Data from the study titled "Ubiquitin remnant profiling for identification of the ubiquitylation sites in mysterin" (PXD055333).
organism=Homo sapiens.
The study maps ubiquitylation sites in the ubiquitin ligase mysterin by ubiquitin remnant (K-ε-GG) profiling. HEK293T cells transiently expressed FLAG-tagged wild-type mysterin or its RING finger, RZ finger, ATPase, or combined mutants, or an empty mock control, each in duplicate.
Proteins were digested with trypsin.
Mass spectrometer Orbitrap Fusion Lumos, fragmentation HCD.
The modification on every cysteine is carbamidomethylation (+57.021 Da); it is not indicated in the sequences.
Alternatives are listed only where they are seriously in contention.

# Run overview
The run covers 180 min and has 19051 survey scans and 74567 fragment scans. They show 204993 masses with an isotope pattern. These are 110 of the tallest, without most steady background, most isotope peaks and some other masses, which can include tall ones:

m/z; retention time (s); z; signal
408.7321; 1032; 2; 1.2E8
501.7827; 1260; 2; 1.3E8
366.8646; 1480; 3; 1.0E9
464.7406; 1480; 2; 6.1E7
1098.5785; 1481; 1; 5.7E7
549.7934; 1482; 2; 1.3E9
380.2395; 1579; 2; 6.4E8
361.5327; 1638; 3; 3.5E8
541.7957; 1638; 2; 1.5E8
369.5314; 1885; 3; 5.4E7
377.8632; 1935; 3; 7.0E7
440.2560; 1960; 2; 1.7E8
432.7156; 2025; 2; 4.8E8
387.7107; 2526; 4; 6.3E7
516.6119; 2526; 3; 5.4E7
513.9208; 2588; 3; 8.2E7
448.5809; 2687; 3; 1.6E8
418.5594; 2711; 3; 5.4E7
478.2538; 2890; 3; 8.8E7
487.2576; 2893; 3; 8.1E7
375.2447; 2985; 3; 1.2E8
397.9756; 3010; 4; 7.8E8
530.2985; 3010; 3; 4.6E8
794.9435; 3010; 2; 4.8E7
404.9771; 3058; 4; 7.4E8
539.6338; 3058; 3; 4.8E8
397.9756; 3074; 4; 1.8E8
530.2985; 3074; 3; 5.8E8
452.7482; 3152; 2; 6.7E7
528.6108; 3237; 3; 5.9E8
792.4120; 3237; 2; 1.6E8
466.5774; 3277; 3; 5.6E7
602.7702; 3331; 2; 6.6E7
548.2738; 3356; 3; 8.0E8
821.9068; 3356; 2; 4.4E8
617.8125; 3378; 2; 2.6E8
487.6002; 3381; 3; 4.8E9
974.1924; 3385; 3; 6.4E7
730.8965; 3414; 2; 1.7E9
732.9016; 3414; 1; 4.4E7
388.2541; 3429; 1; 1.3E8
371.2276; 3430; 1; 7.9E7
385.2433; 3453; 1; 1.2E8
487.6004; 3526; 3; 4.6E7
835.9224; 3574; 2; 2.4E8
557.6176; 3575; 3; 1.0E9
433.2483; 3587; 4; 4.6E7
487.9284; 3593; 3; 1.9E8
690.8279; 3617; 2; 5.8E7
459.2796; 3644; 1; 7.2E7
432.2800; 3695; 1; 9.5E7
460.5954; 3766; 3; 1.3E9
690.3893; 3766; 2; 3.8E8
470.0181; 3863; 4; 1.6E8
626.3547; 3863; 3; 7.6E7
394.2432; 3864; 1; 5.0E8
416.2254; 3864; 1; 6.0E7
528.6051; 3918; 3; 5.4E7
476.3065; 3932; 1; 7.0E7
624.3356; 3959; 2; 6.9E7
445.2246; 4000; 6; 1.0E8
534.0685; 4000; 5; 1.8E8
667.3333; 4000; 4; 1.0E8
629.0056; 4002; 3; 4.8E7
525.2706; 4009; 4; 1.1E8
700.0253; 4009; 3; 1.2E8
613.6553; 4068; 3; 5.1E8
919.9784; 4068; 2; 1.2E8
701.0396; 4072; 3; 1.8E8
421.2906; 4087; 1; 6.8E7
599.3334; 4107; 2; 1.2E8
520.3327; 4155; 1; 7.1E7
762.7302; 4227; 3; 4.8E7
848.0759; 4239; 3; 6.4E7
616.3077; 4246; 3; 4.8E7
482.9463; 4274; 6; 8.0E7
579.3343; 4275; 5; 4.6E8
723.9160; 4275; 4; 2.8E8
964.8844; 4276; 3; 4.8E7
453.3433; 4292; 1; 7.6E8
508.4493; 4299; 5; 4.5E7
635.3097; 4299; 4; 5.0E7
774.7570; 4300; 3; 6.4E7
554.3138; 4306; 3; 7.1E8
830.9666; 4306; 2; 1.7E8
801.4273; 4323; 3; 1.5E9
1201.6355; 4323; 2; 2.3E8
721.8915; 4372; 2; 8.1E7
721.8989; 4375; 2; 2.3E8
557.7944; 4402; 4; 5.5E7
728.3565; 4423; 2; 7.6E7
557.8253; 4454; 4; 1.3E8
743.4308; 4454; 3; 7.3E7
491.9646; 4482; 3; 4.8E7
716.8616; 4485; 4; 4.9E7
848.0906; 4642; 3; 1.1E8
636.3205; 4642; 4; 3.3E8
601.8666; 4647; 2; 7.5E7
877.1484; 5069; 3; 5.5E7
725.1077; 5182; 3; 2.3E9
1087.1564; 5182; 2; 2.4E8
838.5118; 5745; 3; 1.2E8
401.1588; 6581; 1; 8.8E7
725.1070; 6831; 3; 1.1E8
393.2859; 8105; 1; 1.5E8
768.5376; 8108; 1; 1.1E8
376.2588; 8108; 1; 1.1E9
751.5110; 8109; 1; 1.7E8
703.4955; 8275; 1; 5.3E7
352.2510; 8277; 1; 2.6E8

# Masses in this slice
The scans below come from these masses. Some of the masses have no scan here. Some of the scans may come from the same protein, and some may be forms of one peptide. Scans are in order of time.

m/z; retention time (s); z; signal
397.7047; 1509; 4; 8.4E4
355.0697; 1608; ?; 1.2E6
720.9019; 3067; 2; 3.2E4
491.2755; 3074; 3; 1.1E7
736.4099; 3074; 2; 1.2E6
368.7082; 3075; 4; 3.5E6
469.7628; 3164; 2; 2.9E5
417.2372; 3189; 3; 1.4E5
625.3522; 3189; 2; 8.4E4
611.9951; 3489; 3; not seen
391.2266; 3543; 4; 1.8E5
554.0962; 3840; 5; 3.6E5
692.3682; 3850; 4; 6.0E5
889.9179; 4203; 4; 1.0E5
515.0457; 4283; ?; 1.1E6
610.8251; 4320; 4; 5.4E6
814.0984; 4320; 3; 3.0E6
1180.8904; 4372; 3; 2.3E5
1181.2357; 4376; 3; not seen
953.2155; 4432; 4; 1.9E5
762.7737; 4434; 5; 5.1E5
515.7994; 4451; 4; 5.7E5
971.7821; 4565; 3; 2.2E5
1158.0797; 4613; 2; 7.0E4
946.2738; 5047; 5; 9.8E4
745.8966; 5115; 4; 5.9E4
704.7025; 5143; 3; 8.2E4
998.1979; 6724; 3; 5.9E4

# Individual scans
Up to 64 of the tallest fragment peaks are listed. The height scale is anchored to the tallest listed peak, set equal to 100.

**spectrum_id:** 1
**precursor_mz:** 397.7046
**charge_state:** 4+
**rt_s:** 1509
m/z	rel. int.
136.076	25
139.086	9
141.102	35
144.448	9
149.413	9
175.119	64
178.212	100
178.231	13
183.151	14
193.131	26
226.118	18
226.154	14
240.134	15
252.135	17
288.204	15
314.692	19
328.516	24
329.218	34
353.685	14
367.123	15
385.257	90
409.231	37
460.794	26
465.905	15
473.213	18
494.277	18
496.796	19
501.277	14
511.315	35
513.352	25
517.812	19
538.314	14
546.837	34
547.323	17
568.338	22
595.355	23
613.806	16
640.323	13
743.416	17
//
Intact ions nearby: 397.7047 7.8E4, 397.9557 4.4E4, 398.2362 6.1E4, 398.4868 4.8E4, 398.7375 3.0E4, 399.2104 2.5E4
Sequence: TK[+114.0429]EDEKDDKPIR, probability 55%; TKEDEK[+114.0429]DDKPIR, probability 40%
Protein: 26S proteasome regulatory subunit 7 (PSMC2, P35998)
Peak identities (best match): 175.12 y1 | 288.20 y2 | 385.26 y3 | 193.13 y3(2+) | 513.35 y4 | 314.69 y5(2+) | 743.42 y6 | 613.81 y10-H2O(2+)

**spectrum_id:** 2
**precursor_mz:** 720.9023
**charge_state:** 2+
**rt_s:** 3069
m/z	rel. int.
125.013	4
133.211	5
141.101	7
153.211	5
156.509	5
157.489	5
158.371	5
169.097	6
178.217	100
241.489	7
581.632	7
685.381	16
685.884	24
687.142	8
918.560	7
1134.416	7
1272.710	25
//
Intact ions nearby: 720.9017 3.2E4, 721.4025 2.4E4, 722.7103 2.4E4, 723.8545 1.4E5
Sequence: APPEQGK[+114.0429]IFIAR, probability 90%
Protein: Sterol O-acyltransferase 1 (SOAT1, P35610)
Peak identities: 918.56 y7 | 1272.71 y10 | 685.38 y11(2+) | 169.10 b2 | 141.10 a2 | 685.88 y11(2+) iso1

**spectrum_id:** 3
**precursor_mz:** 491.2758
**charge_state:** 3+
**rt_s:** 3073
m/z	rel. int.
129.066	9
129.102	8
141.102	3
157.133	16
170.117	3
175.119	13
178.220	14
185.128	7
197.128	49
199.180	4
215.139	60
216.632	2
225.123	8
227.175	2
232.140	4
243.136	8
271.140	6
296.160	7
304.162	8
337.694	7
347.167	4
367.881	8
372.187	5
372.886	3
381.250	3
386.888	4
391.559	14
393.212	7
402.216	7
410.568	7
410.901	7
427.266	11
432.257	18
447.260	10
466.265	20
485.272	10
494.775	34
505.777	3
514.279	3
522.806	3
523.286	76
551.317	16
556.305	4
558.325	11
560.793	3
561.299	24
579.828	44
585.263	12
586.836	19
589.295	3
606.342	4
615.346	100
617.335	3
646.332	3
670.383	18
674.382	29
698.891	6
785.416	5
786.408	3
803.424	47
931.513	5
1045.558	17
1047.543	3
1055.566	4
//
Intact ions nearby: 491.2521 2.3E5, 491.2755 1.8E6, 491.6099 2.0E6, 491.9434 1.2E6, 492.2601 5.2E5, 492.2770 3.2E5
Sequence: EIALK[+114.0429]ELEKER, probability 99%
Protein: Butyrophilin subfamily 2 member A1 (BTN2A1, Q7KYR7)
Peak identities: 175.12 y1 | 304.16 y2 | 432.26 y3 | 216.63 y3(2+) | 561.30 y4 | 674.38 y5 | 337.69 y5(2+) | 803.42 y6 | 402.22 y6(2+) | 1045.56 y7 | 523.29 y7(2+) | 579.83 y8(2+) | 386.89 y8(3+) | 615.35 y9(2+) | 410.57 y9(3+) | 243.14 b2 | 785.42 y6-H2O | 393.21 y6-H2O(2+) | 514.28 y7-H2O(2+) | 606.34 y9-H2O(2+) | 225.12 b2-H2O | 296.16 b3-H2O | 447.26 b7-H2O(2+) | 215.14 a2 | 485.27 parent-H2O(3+) | 157.13 int. IA-CO | 185.13 int. IA | 372.19 int. K[+114.0429]E | 427.27 int. ALK[+114.0429] | 556.31 int. ALK[+114.0429]E | 410.90 y9(3+) iso1

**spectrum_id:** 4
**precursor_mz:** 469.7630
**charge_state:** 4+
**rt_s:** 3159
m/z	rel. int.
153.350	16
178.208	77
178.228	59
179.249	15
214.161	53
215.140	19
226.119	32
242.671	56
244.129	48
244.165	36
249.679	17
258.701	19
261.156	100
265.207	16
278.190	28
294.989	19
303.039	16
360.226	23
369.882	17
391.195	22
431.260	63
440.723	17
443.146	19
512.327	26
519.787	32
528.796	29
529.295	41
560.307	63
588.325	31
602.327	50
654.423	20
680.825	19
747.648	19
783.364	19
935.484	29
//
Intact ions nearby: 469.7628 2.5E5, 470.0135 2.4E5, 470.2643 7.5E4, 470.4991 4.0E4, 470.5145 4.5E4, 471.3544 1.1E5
Sequence: RKIATEK[+114.0429]DFLEAVNK, probability 60%; RK[+114.0429]IATEKDFLEAVNK, probability 35%
Protein: 26S proteasome regulatory subunit 7 (PSMC2, P35998)
Peak identities (best match): 261.16 y2 | 360.23 y3 | 431.26 y4 | 560.31 y5 | 935.48 y8 | 528.80 b8(2+) | 602.33 b9(2+) | 244.13 y2-NH3 | 519.79 b8-H2O(2+)

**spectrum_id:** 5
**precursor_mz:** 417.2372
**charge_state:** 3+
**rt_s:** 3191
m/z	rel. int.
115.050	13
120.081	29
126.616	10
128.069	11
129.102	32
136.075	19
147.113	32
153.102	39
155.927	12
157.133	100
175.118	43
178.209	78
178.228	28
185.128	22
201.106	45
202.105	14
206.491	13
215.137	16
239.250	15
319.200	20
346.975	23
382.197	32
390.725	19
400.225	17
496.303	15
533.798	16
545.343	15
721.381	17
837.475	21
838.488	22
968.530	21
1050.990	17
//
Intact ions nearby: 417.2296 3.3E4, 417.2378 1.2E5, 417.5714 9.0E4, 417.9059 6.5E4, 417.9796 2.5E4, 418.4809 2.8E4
Sequence: AIPMYK[+114.0429]IATK, probability 98%
Protein: V-type proton ATPase subunit E 1 (ATP6V1E1, P36543)
Peak identities: 147.11 y1 | 319.20 y3 | 837.48 y6 | 968.53 y7 | 185.13 b2 | 129.10 y1-H2O | 157.13 a2 | 136.08 immonium Y

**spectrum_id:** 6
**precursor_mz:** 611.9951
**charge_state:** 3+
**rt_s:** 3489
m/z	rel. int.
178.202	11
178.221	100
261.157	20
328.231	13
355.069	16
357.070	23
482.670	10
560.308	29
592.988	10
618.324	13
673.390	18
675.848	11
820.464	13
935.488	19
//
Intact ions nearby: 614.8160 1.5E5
Sequence: K[+114.0429]IATEK[+114.0429]DFLEAVNK, probability 40%; another sequence or form, probability 60%
Protein: 26S proteasome regulatory subunit 7 (PSMC2, P35998), if the peptide is right
Peak identities: 261.16 y2 | 560.31 y5 | 673.39 y6 | 820.46 y7 | 935.49 y8 | 328.23 a2 | 618.32 int. K[+114.0429]DFL

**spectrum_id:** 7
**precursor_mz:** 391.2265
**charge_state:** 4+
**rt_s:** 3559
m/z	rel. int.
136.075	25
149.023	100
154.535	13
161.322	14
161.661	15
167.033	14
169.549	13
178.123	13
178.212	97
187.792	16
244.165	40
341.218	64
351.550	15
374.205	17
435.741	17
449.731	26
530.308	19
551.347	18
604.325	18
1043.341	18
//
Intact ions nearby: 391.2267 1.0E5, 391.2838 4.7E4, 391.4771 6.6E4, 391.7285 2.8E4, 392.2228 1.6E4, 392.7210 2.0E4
Sequence: NK[+114.0429]YQIHIPLPPK, probability 90%
Protein: 26S proteasome regulatory subunit 7 (PSMC2, P35998)
Peak identities: 244.17 y2 | 341.22 y3 | 551.35 y5 | 449.73 b6(2+) | 136.08 immonium Y

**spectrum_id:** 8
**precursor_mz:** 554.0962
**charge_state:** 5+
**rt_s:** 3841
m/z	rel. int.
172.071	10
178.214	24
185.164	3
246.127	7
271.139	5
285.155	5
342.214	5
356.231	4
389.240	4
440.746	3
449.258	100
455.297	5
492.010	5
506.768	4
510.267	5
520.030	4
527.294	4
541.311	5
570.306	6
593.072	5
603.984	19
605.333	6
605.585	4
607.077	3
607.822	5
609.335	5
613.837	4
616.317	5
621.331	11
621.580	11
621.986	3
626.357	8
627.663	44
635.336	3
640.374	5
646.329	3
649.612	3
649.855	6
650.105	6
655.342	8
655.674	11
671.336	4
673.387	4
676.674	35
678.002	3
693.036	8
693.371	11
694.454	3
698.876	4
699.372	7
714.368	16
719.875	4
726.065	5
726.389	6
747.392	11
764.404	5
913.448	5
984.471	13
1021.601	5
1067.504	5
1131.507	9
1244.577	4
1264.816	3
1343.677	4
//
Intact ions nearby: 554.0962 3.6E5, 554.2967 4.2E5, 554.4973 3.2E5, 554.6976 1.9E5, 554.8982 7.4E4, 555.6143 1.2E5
Sequence: GNIK[+114.0429]VLM[+15.9949]ATNRPDTLDPALMRPGR, probability 99%
Protein: 26S proteasome regulatory subunit 7 (PSMC2, P35998)
Peak identities: 449.26 y8(2+) | 506.77 y9(2+) | 613.84 y11(2+) | 719.88 y13(2+) | 570.31 y15(3+) | 603.98 y16(3+) | 627.66 y17(3+) | 676.67 y18(3+) | 714.37 y19(3+) | 747.39 y20(3+) | 172.07 b2 | 285.16 b3 | 527.29 b4 | 626.36 b5 | 440.75 y8-NH3(2+) | 510.27 b4-NH3 | 609.34 b5-NH3 | 342.21 int. K[+114.0429]V | 356.23 int. IK[+114.0429] | 455.30 int. IK[+114.0429]V

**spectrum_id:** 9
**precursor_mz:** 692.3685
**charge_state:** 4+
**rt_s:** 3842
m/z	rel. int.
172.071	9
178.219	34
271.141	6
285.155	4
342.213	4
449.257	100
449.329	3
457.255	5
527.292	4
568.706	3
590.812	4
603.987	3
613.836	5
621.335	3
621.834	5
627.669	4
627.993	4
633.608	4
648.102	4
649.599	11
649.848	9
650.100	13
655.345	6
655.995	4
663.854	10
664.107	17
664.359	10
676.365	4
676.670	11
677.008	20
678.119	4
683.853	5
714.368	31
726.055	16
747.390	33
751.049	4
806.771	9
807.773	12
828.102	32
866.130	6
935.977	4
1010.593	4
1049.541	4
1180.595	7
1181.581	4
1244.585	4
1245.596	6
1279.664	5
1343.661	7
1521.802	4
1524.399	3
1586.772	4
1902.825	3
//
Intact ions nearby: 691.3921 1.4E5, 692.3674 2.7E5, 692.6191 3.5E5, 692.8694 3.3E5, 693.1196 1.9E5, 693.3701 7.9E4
Same neutral mass as scan 8, in a different charge state and at about the same time. The peaks in common include that scan's b3, b4, y8(2+), y11(2+), y16(3+), y18(3+), y19(3+) and y20(3+).
Sequence: GNIK[+114.0429]VLM[+15.9949]ATNRPDTLDPALMRPGR, probability 80%; GNIK[+114.0429]VLMATNRPDTLDPALM[+15.9949]RPGR, probability 5%
Protein: 26S proteasome regulatory subunit 7 (PSMC2, P35998)
Peak identities (best match): 449.26 y8(2+) | 613.84 y11(2+) | 603.99 y16(3+) | 676.67 y18(3+) | 714.37 y19(3+) | 747.39 y20(3+) | 828.10 y21(3+) | 649.60 y22(4+) | 172.07 b2 | 285.16 b3 | 527.29 b4 | 676.37 parent-CH4SO(4+) | 342.21 int. K[+114.0429]V | 649.85 y22(4+) iso1 | 650.10 y22(4+) iso2 | 677.01 y18(3+) iso1

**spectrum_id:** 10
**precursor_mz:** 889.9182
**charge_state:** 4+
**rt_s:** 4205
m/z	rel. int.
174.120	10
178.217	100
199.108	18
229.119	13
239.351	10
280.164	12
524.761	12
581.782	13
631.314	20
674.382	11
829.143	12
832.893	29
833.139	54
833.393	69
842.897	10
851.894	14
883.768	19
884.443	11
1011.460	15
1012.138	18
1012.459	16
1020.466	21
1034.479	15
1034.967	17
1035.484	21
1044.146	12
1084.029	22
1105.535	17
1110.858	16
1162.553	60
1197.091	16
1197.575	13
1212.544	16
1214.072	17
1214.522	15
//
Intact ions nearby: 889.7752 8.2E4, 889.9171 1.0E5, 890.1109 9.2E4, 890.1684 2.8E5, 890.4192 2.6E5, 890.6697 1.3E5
Sequence: IDPTVTM[+15.9949]MQVEEKPDVTYSDVGGCK[+114.0429]EQIEK, probability 25%; IDPTVTMM[+15.9949]QVEEKPDVTYSDVGGCK[+114.0429]EQIEK, probability 25%; IDPTVTM[+15.9949]MQVEEKPDVTYSDVGGCKEQIEK[+114.0429], probability 10%; another sequence or form, probability 40%
Protein: 26S proteasome regulatory subunit 7 (PSMC2, P35998), if the peptide is right
Peak identities (best match): 524.76 y7(2+) | 1105.54 y8 | 1162.55 y9 | 581.78 y9(2+) | 631.31 y10(2+) | 1084.03 y18(2+) | 1044.15 y26(3+) | 832.89 y28(4+) | 229.12 b2 | 1011.46 y17-NH3(2+) | 833.14 y28(4+) iso1 | 833.39 y28(4+) iso2

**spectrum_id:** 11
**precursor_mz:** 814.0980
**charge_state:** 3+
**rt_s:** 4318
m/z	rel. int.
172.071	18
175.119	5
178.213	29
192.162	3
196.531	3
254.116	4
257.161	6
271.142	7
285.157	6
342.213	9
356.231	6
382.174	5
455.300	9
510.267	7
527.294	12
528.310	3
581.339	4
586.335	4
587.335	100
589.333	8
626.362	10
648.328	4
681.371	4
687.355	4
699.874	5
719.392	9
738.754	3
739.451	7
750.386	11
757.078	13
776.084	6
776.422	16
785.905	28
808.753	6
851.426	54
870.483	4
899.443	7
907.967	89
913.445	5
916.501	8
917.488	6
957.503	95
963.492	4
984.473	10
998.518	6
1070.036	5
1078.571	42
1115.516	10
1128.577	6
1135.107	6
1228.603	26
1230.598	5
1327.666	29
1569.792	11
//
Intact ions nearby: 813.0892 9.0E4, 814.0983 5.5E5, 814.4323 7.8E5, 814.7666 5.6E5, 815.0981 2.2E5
Relative to scan 8, the neutral mass is about 326.17 Da lighter. Shared peaks include that scan's b2, b3, b4 and b5.
Sequence: GNIK[+114.0429]VLMATNRPDTLDPALMR, probability 99%
Protein: 26S proteasome regulatory subunit 7 (PSMC2, P35998)
Peak identities: 175.12 y1 | 587.34 y5 | 916.50 y8 | 1128.58 y10 | 750.39 y13(2+) | 785.91 y14(2+) | 851.43 y15(2+) | 907.97 y16(2+) | 957.50 y17(2+) | 1078.57 y18(2+) | 1135.11 y19(2+) | 757.08 y19(3+) | 172.07 b2 | 285.16 b3 | 527.29 b4 | 626.36 b5 | 739.45 b6 | 870.48 b7 | 510.27 b4-NH3 | 257.16 a3 | 342.21 int. K[+114.0429]V | 356.23 int. IK[+114.0429] | 455.30 int. IK[+114.0429]V | 586.34 int. K[+114.0429]VLM

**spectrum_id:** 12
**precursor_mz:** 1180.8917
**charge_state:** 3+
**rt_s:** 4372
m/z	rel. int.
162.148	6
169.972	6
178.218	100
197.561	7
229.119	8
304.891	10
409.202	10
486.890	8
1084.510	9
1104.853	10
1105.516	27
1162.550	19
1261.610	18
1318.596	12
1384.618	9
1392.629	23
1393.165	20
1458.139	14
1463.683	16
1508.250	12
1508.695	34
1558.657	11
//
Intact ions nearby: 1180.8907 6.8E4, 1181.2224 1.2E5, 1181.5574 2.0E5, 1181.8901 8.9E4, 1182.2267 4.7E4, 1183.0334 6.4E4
Sequence: IDPTVTMMQVEEKPDVTYSDVGGCK[+114.0429]EQIEK, probability 60%; another sequence or form, probability 40%
Protein: 26S proteasome regulatory subunit 7 (PSMC2, P35998), if the peptide is right
Peak identities: 1105.52 y8 | 1162.55 y9 | 1261.61 y10 | 1463.68 y12 | 1104.85 y28(3+) | 229.12 b2 | 409.20 b4-H2O | 1318.60 b24-NH3(2+)

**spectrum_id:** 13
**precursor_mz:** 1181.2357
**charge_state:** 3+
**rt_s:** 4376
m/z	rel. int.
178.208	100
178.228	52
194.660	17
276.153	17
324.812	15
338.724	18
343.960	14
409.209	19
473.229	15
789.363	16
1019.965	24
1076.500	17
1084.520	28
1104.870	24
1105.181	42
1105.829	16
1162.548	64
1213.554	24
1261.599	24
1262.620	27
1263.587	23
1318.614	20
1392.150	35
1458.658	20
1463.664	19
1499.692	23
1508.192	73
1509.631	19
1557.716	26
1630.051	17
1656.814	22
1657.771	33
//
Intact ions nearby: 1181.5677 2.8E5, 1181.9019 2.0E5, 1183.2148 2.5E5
Sequence: IDPTVTMMQVEEKPDVTYSDVGGCK[+114.0429]EQIEK with an M+1 precursor, probability 85%; another sequence or form, probability 15%
Protein: 26S proteasome regulatory subunit 7 (PSMC2, P35998)
Peak identities: 276.15 y2 | 1162.55 y9 | 1261.60 y10 | 1463.66 y12 | 1019.97 y17(2+) | 1262.62 y21(2+) | 1392.15 y23(2+) | 1508.19 y25(2+) | 1557.72 y26(2+) | 1499.69 y25-NH3(2+) | 409.21 b4-H2O

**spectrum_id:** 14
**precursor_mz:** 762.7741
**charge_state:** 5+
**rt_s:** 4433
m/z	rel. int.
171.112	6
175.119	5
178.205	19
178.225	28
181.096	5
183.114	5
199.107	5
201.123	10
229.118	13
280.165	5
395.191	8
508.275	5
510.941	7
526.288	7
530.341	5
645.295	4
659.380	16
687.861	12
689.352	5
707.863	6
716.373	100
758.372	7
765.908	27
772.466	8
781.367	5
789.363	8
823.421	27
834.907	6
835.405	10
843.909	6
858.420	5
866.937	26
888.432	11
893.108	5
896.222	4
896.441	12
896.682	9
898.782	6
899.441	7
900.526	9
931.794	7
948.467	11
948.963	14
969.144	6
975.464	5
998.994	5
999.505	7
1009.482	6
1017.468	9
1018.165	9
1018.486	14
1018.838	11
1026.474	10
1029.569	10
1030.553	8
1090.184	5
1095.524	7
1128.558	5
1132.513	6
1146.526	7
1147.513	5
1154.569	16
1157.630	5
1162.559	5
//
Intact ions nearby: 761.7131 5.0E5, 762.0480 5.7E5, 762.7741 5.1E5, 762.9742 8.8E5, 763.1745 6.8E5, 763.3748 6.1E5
Sequence: IDPTVTMMQVEEKPDVTYSDVGGCKEQIEK[+114.0429]LR, probability 99%
Protein: 26S proteasome regulatory subunit 7 (PSMC2, P35998)
Peak identities: 175.12 y1 | 530.34 y3 | 659.38 y4 | 772.47 y5 | 900.53 y6 | 1029.57 y7 | 687.86 y10(2+) | 716.37 y11(2+) | 765.91 y12(2+) | 510.94 y12(3+) | 823.42 y13(2+) | 866.94 y14(2+) | 948.47 y15(2+) | 998.99 y16(2+) | 1154.57 y19(2+) | 898.78 y22(3+) | 931.79 y23(3+) | 1018.17 y25(3+) | 1095.52 y27(3+) | 1128.56 y28(3+) | 229.12 b2 | 526.29 b5 | 758.37 b7 | 1017.47 b9 | 707.86 y11-NH3(2+) | 858.42 y14-NH3(2+) | 508.28 b5-H2O | 948.96 b17-H2O(2+) | 201.12 a2 | 171.11 int. PT-CO | 181.10 int. PT-H2O | 199.11 int. PT

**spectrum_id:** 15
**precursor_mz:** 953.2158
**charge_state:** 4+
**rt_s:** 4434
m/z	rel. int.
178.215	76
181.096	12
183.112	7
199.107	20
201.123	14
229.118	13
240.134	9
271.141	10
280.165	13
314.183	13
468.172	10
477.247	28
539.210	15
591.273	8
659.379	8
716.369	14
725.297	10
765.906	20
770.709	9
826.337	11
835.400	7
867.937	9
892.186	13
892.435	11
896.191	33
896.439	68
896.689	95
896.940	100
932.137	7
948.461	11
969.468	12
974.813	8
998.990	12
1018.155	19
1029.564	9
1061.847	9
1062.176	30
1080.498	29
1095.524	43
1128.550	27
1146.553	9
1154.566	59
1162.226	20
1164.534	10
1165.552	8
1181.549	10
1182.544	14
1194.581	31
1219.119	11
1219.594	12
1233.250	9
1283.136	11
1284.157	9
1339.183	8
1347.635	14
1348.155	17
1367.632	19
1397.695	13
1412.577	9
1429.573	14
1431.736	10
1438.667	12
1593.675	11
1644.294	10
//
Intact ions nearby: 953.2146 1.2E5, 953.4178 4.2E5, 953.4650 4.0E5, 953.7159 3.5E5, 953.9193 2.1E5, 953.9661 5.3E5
Same neutral mass as scan 14, at another charge and at about the same time. The peaks in common include scan 14's y11(2+), y12(2+), y15(2+), y16(2+), y19(2+), y25(3+), y27(3+) and y28(3+).
Sequence: IDPTVTMMQVEEKPDVTYSDVGGCKEQIEK[+114.0429]LR, probability 90%
Protein: 26S proteasome regulatory subunit 7 (PSMC2, P35998)
Peak identities: 659.38 y4 | 1029.56 y7 | 1431.74 y11 | 716.37 y11(2+) | 765.91 y12(2+) | 948.46 y15(2+) | 998.99 y16(2+) | 1154.57 y19(2+) | 1283.14 y21(2+) | 1347.64 y22(2+) | 1018.16 y25(3+) | 1061.85 y26(3+) | 1095.52 y27(3+) | 1128.55 y28(3+) | 1162.23 y29(3+) | 1194.58 y30(3+) | 896.19 y30(4+) | 229.12 b2 | 1181.55 b21-NH3(2+) | 201.12 a2 | 896.44 y30(4+) iso1 | 896.69 y30(4+) iso2 | 896.94 y30(4+) iso3 | 1062.18 y26(3+) iso1

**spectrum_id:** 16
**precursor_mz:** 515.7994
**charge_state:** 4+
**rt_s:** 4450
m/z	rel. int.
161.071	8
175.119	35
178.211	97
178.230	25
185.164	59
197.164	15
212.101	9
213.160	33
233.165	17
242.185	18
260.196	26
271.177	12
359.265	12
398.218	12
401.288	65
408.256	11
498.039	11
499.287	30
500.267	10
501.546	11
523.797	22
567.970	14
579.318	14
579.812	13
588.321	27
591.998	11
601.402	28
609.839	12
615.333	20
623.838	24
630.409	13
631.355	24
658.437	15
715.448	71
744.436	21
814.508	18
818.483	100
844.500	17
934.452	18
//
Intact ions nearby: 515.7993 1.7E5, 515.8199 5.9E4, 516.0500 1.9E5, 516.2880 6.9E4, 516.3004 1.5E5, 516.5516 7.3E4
Sequence: KIATEKDFLEAVNK[+114.0429]VIK, probability 99%
Protein: 26S proteasome regulatory subunit 7 (PSMC2, P35998)
Peak identities: 260.20 y2 | 359.27 y3 | 601.40 y4 | 715.45 y5 | 814.51 y6 | 242.19 b2 | 523.80 b9(2+) | 588.32 b10(2+) | 623.84 b11(2+) | 567.97 b14(3+) | 499.29 y8-NH3(2+) | 579.32 b10-H2O(2+) | 579.81 b10-NH3(2+) | 615.33 b11-NH3(2+)

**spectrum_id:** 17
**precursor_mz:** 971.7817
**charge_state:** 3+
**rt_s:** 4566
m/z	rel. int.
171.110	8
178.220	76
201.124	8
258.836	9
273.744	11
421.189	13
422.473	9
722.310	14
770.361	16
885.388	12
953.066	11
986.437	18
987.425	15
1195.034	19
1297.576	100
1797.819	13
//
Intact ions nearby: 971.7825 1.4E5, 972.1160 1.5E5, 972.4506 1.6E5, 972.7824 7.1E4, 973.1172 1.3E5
Sequence: IDPTVTMMQVEEK[+114.0429]PDVTYSDVGGCK, probability 90%
Protein: 26S proteasome regulatory subunit 7 (PSMC2, P35998)
Peak identities: 421.19 y4 | 722.31 y7 | 885.39 y8 | 986.44 y9 | 1297.58 y12 | 770.36 y13(2+) | 1797.82 y15 | 201.12 a2

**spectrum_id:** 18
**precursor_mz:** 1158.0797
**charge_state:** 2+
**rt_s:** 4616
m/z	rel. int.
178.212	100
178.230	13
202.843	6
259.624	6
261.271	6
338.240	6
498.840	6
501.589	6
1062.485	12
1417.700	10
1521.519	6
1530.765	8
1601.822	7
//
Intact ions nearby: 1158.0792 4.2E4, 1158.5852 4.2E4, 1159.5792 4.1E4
Sequence: ALDEGDIALLK[+114.0429]TYGQSTYSR, probability 60%; another sequence or form, probability 40%
Protein: 26S proteasome regulatory subunit 7 (PSMC2, P35998), if the peptide is right
Peak identities: 1062.49 y9 | 1417.70 y11 | 1530.77 y12 | 1601.82 y13

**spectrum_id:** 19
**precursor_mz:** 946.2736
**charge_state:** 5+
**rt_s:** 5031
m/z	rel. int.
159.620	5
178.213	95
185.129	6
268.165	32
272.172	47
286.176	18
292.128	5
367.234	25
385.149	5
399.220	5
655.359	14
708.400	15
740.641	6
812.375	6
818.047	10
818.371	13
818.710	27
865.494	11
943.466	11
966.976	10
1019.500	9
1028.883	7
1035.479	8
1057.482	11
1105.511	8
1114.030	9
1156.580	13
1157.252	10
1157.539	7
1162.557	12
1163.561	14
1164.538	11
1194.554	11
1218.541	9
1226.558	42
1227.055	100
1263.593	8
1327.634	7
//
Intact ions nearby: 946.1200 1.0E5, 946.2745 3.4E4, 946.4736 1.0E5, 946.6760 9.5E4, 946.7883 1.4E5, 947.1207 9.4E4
Sequence: YQIHIPLPPKIDPTVTMMQVEEKPDVTYSDVGGCK[+114.0429]EQIEK, probability 50%; YQIHIPLPPKIDPTVTMMQVEEKPDVTYSDVGGCKEQIEK[+114.0429], probability 5%; YQIHIPLPPKIDPTVTMMQVEEK[+114.0429]PDVTYSDVGGCKEQIEK, probability 5%; another sequence or form, probability 40%
Protein: 26S proteasome regulatory subunit 7 (PSMC2, P35998), if the peptide is right
Peak identities (best match): 1105.51 y8 | 1162.56 y9 | 292.13 b2 | 655.36 b5 | 865.49 b7 | 708.40 b12(2+) | 1163.56 y9 iso1

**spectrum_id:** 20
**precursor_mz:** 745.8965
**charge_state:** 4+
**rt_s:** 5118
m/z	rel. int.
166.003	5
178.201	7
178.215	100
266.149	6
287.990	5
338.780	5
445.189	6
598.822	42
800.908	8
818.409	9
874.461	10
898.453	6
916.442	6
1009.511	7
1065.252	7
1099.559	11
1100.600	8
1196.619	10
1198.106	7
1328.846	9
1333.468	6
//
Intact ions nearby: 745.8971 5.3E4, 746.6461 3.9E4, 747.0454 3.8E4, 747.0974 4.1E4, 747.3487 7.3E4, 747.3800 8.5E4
Sequence: K[+114.0429]INELTGIKESDTGLAPPALWDLAADK, probability 40%; KINELTGIK[+114.0429]ESDTGLAPPALWDLAADK, probability 20%; another sequence or form, probability 40%
Protein: 26S proteasome regulatory subunit 7 (PSMC2, P35998), if the peptide is right
Peak identities (best match): 818.41 y7 | 1099.56 y10 | 1196.62 y11 | 598.82 y11(2+) | 800.91 b14(2+) | 266.15 int. APP

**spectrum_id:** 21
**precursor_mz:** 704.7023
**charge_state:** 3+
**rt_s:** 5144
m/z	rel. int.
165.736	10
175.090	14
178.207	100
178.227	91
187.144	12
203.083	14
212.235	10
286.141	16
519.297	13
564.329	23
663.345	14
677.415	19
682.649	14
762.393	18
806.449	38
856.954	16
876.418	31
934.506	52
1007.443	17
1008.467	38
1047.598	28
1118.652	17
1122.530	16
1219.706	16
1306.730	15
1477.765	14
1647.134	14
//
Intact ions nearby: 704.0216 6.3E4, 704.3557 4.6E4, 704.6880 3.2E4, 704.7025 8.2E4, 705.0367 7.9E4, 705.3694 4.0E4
Sequence: MAATFIGNSTAIQELFK[+114.0429]R, probability 99%
Protein: Tubulin beta-4A chain (TUBB4A, P04350)
Peak identities: 564.33 y3 | 677.42 y4 | 806.45 y5 | 934.51 y6 | 1047.60 y7 | 1118.65 y8 | 1306.73 y10 | 1477.77 y12 | 203.08 b2 | 175.09 a2

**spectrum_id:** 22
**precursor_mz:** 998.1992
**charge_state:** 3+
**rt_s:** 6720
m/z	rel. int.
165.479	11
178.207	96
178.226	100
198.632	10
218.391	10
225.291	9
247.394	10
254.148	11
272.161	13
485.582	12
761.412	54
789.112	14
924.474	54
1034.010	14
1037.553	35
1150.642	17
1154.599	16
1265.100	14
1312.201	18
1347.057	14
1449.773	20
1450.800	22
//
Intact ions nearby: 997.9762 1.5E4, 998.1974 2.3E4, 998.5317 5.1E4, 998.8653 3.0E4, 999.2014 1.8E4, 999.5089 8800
Sequence: GLTVDSILQTDDATLGK[+114.0429]LIYPVGFWR, probability 60%; another sequence or form, probability 40%
Protein: Endonuclease III-like protein 1 (NTHL1, P78549), if the peptide is right
Peak identities: 761.41 y6 | 924.47 y7 | 1037.55 y8 | 1150.64 y9 | 272.16 b3 | 254.15 b3-H2O

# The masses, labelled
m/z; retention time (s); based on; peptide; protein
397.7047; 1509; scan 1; TK[+114.0429]EDEKDDKPIR (site uncertain); PSMC2
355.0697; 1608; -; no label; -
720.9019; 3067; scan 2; APPEQGK[+114.0429]IFIAR; SOAT1
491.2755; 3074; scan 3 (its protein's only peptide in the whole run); EIALK[+114.0429]ELEKER; BTN2A1 (rests on one peptide)
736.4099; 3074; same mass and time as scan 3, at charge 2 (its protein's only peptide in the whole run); EIALK[+114.0429]ELEKER; BTN2A1 (rests on one peptide)
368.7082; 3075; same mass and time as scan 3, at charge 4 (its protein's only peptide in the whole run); EIALK[+114.0429]ELEKER; BTN2A1 (rests on one peptide)
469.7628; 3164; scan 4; RKIATEK[+114.0429]DFLEAVNK (site uncertain); PSMC2
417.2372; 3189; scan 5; AIPMYK[+114.0429]IATK; ATP6V1E1
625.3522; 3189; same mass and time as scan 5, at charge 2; AIPMYK[+114.0429]IATK; ATP6V1E1
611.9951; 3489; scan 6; K[+114.0429]IATEK[+114.0429]DFLEAVNK (only a guess); PSMC2, if the peptide is right
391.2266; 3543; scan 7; NK[+114.0429]YQIHIPLPPK; PSMC2
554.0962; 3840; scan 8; GNIK[+114.0429]VLM[+15.9949]ATNRPDTLDPALMRPGR; PSMC2
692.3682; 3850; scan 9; GNIK[+114.0429]VLM[+15.9949]ATNRPDTLDPALMRPGR (site uncertain); PSMC2
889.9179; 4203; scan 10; IDPTVTM[+15.9949]MQVEEKPDVTYSDVGGCK[+114.0429]EQIEK (only a guess); PSMC2, if the peptide is right
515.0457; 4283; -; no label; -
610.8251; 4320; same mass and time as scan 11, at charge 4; GNIK[+114.0429]VLMATNRPDTLDPALMR; PSMC2
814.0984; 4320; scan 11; GNIK[+114.0429]VLMATNRPDTLDPALMR; PSMC2
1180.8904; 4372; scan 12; IDPTVTMMQVEEKPDVTYSDVGGCK[+114.0429]EQIEK (uncertain); PSMC2, if the peptide is right
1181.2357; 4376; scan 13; IDPTVTMMQVEEKPDVTYSDVGGCK[+114.0429]EQIEK with an M+1 precursor; PSMC2
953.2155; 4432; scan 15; IDPTVTMMQVEEKPDVTYSDVGGCKEQIEK[+114.0429]LR; PSMC2
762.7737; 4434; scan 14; IDPTVTMMQVEEKPDVTYSDVGGCKEQIEK[+114.0429]LR; PSMC2
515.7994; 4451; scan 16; KIATEKDFLEAVNK[+114.0429]VIK; PSMC2
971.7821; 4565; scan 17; IDPTVTMMQVEEK[+114.0429]PDVTYSDVGGCK; PSMC2
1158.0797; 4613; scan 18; ALDEGDIALLK[+114.0429]TYGQSTYSR (uncertain); PSMC2, if the peptide is right
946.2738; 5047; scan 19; YQIHIPLPPKIDPTVTMMQVEEKPDVTYSDVGGCK[+114.0429]EQIEK (only a guess); PSMC2, if the peptide is right
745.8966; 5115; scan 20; K[+114.0429]INELTGIKESDTGLAPPALWDLAADK (only a guess); PSMC2, if the peptide is right
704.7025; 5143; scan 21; MAATFIGNSTAIQELFK[+114.0429]R; TUBB4A
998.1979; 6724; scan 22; GLTVDSILQTDDATLGK[+114.0429]LIYPVGFWR (uncertain); NTHL1, if the peptide is right

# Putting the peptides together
- Scans 1, 4, 7, 8, 9, 11, 13, 14, 15, 16 and 17: 9 peptides of 26S proteasome regulatory subunit 7 (PSMC2, P35998). These scans cover residues 12-23, 145-188, 313-336 and 401-418 of its 433 residues. Scans 6, 10, 12, 18, 19 and 20 may belong here too.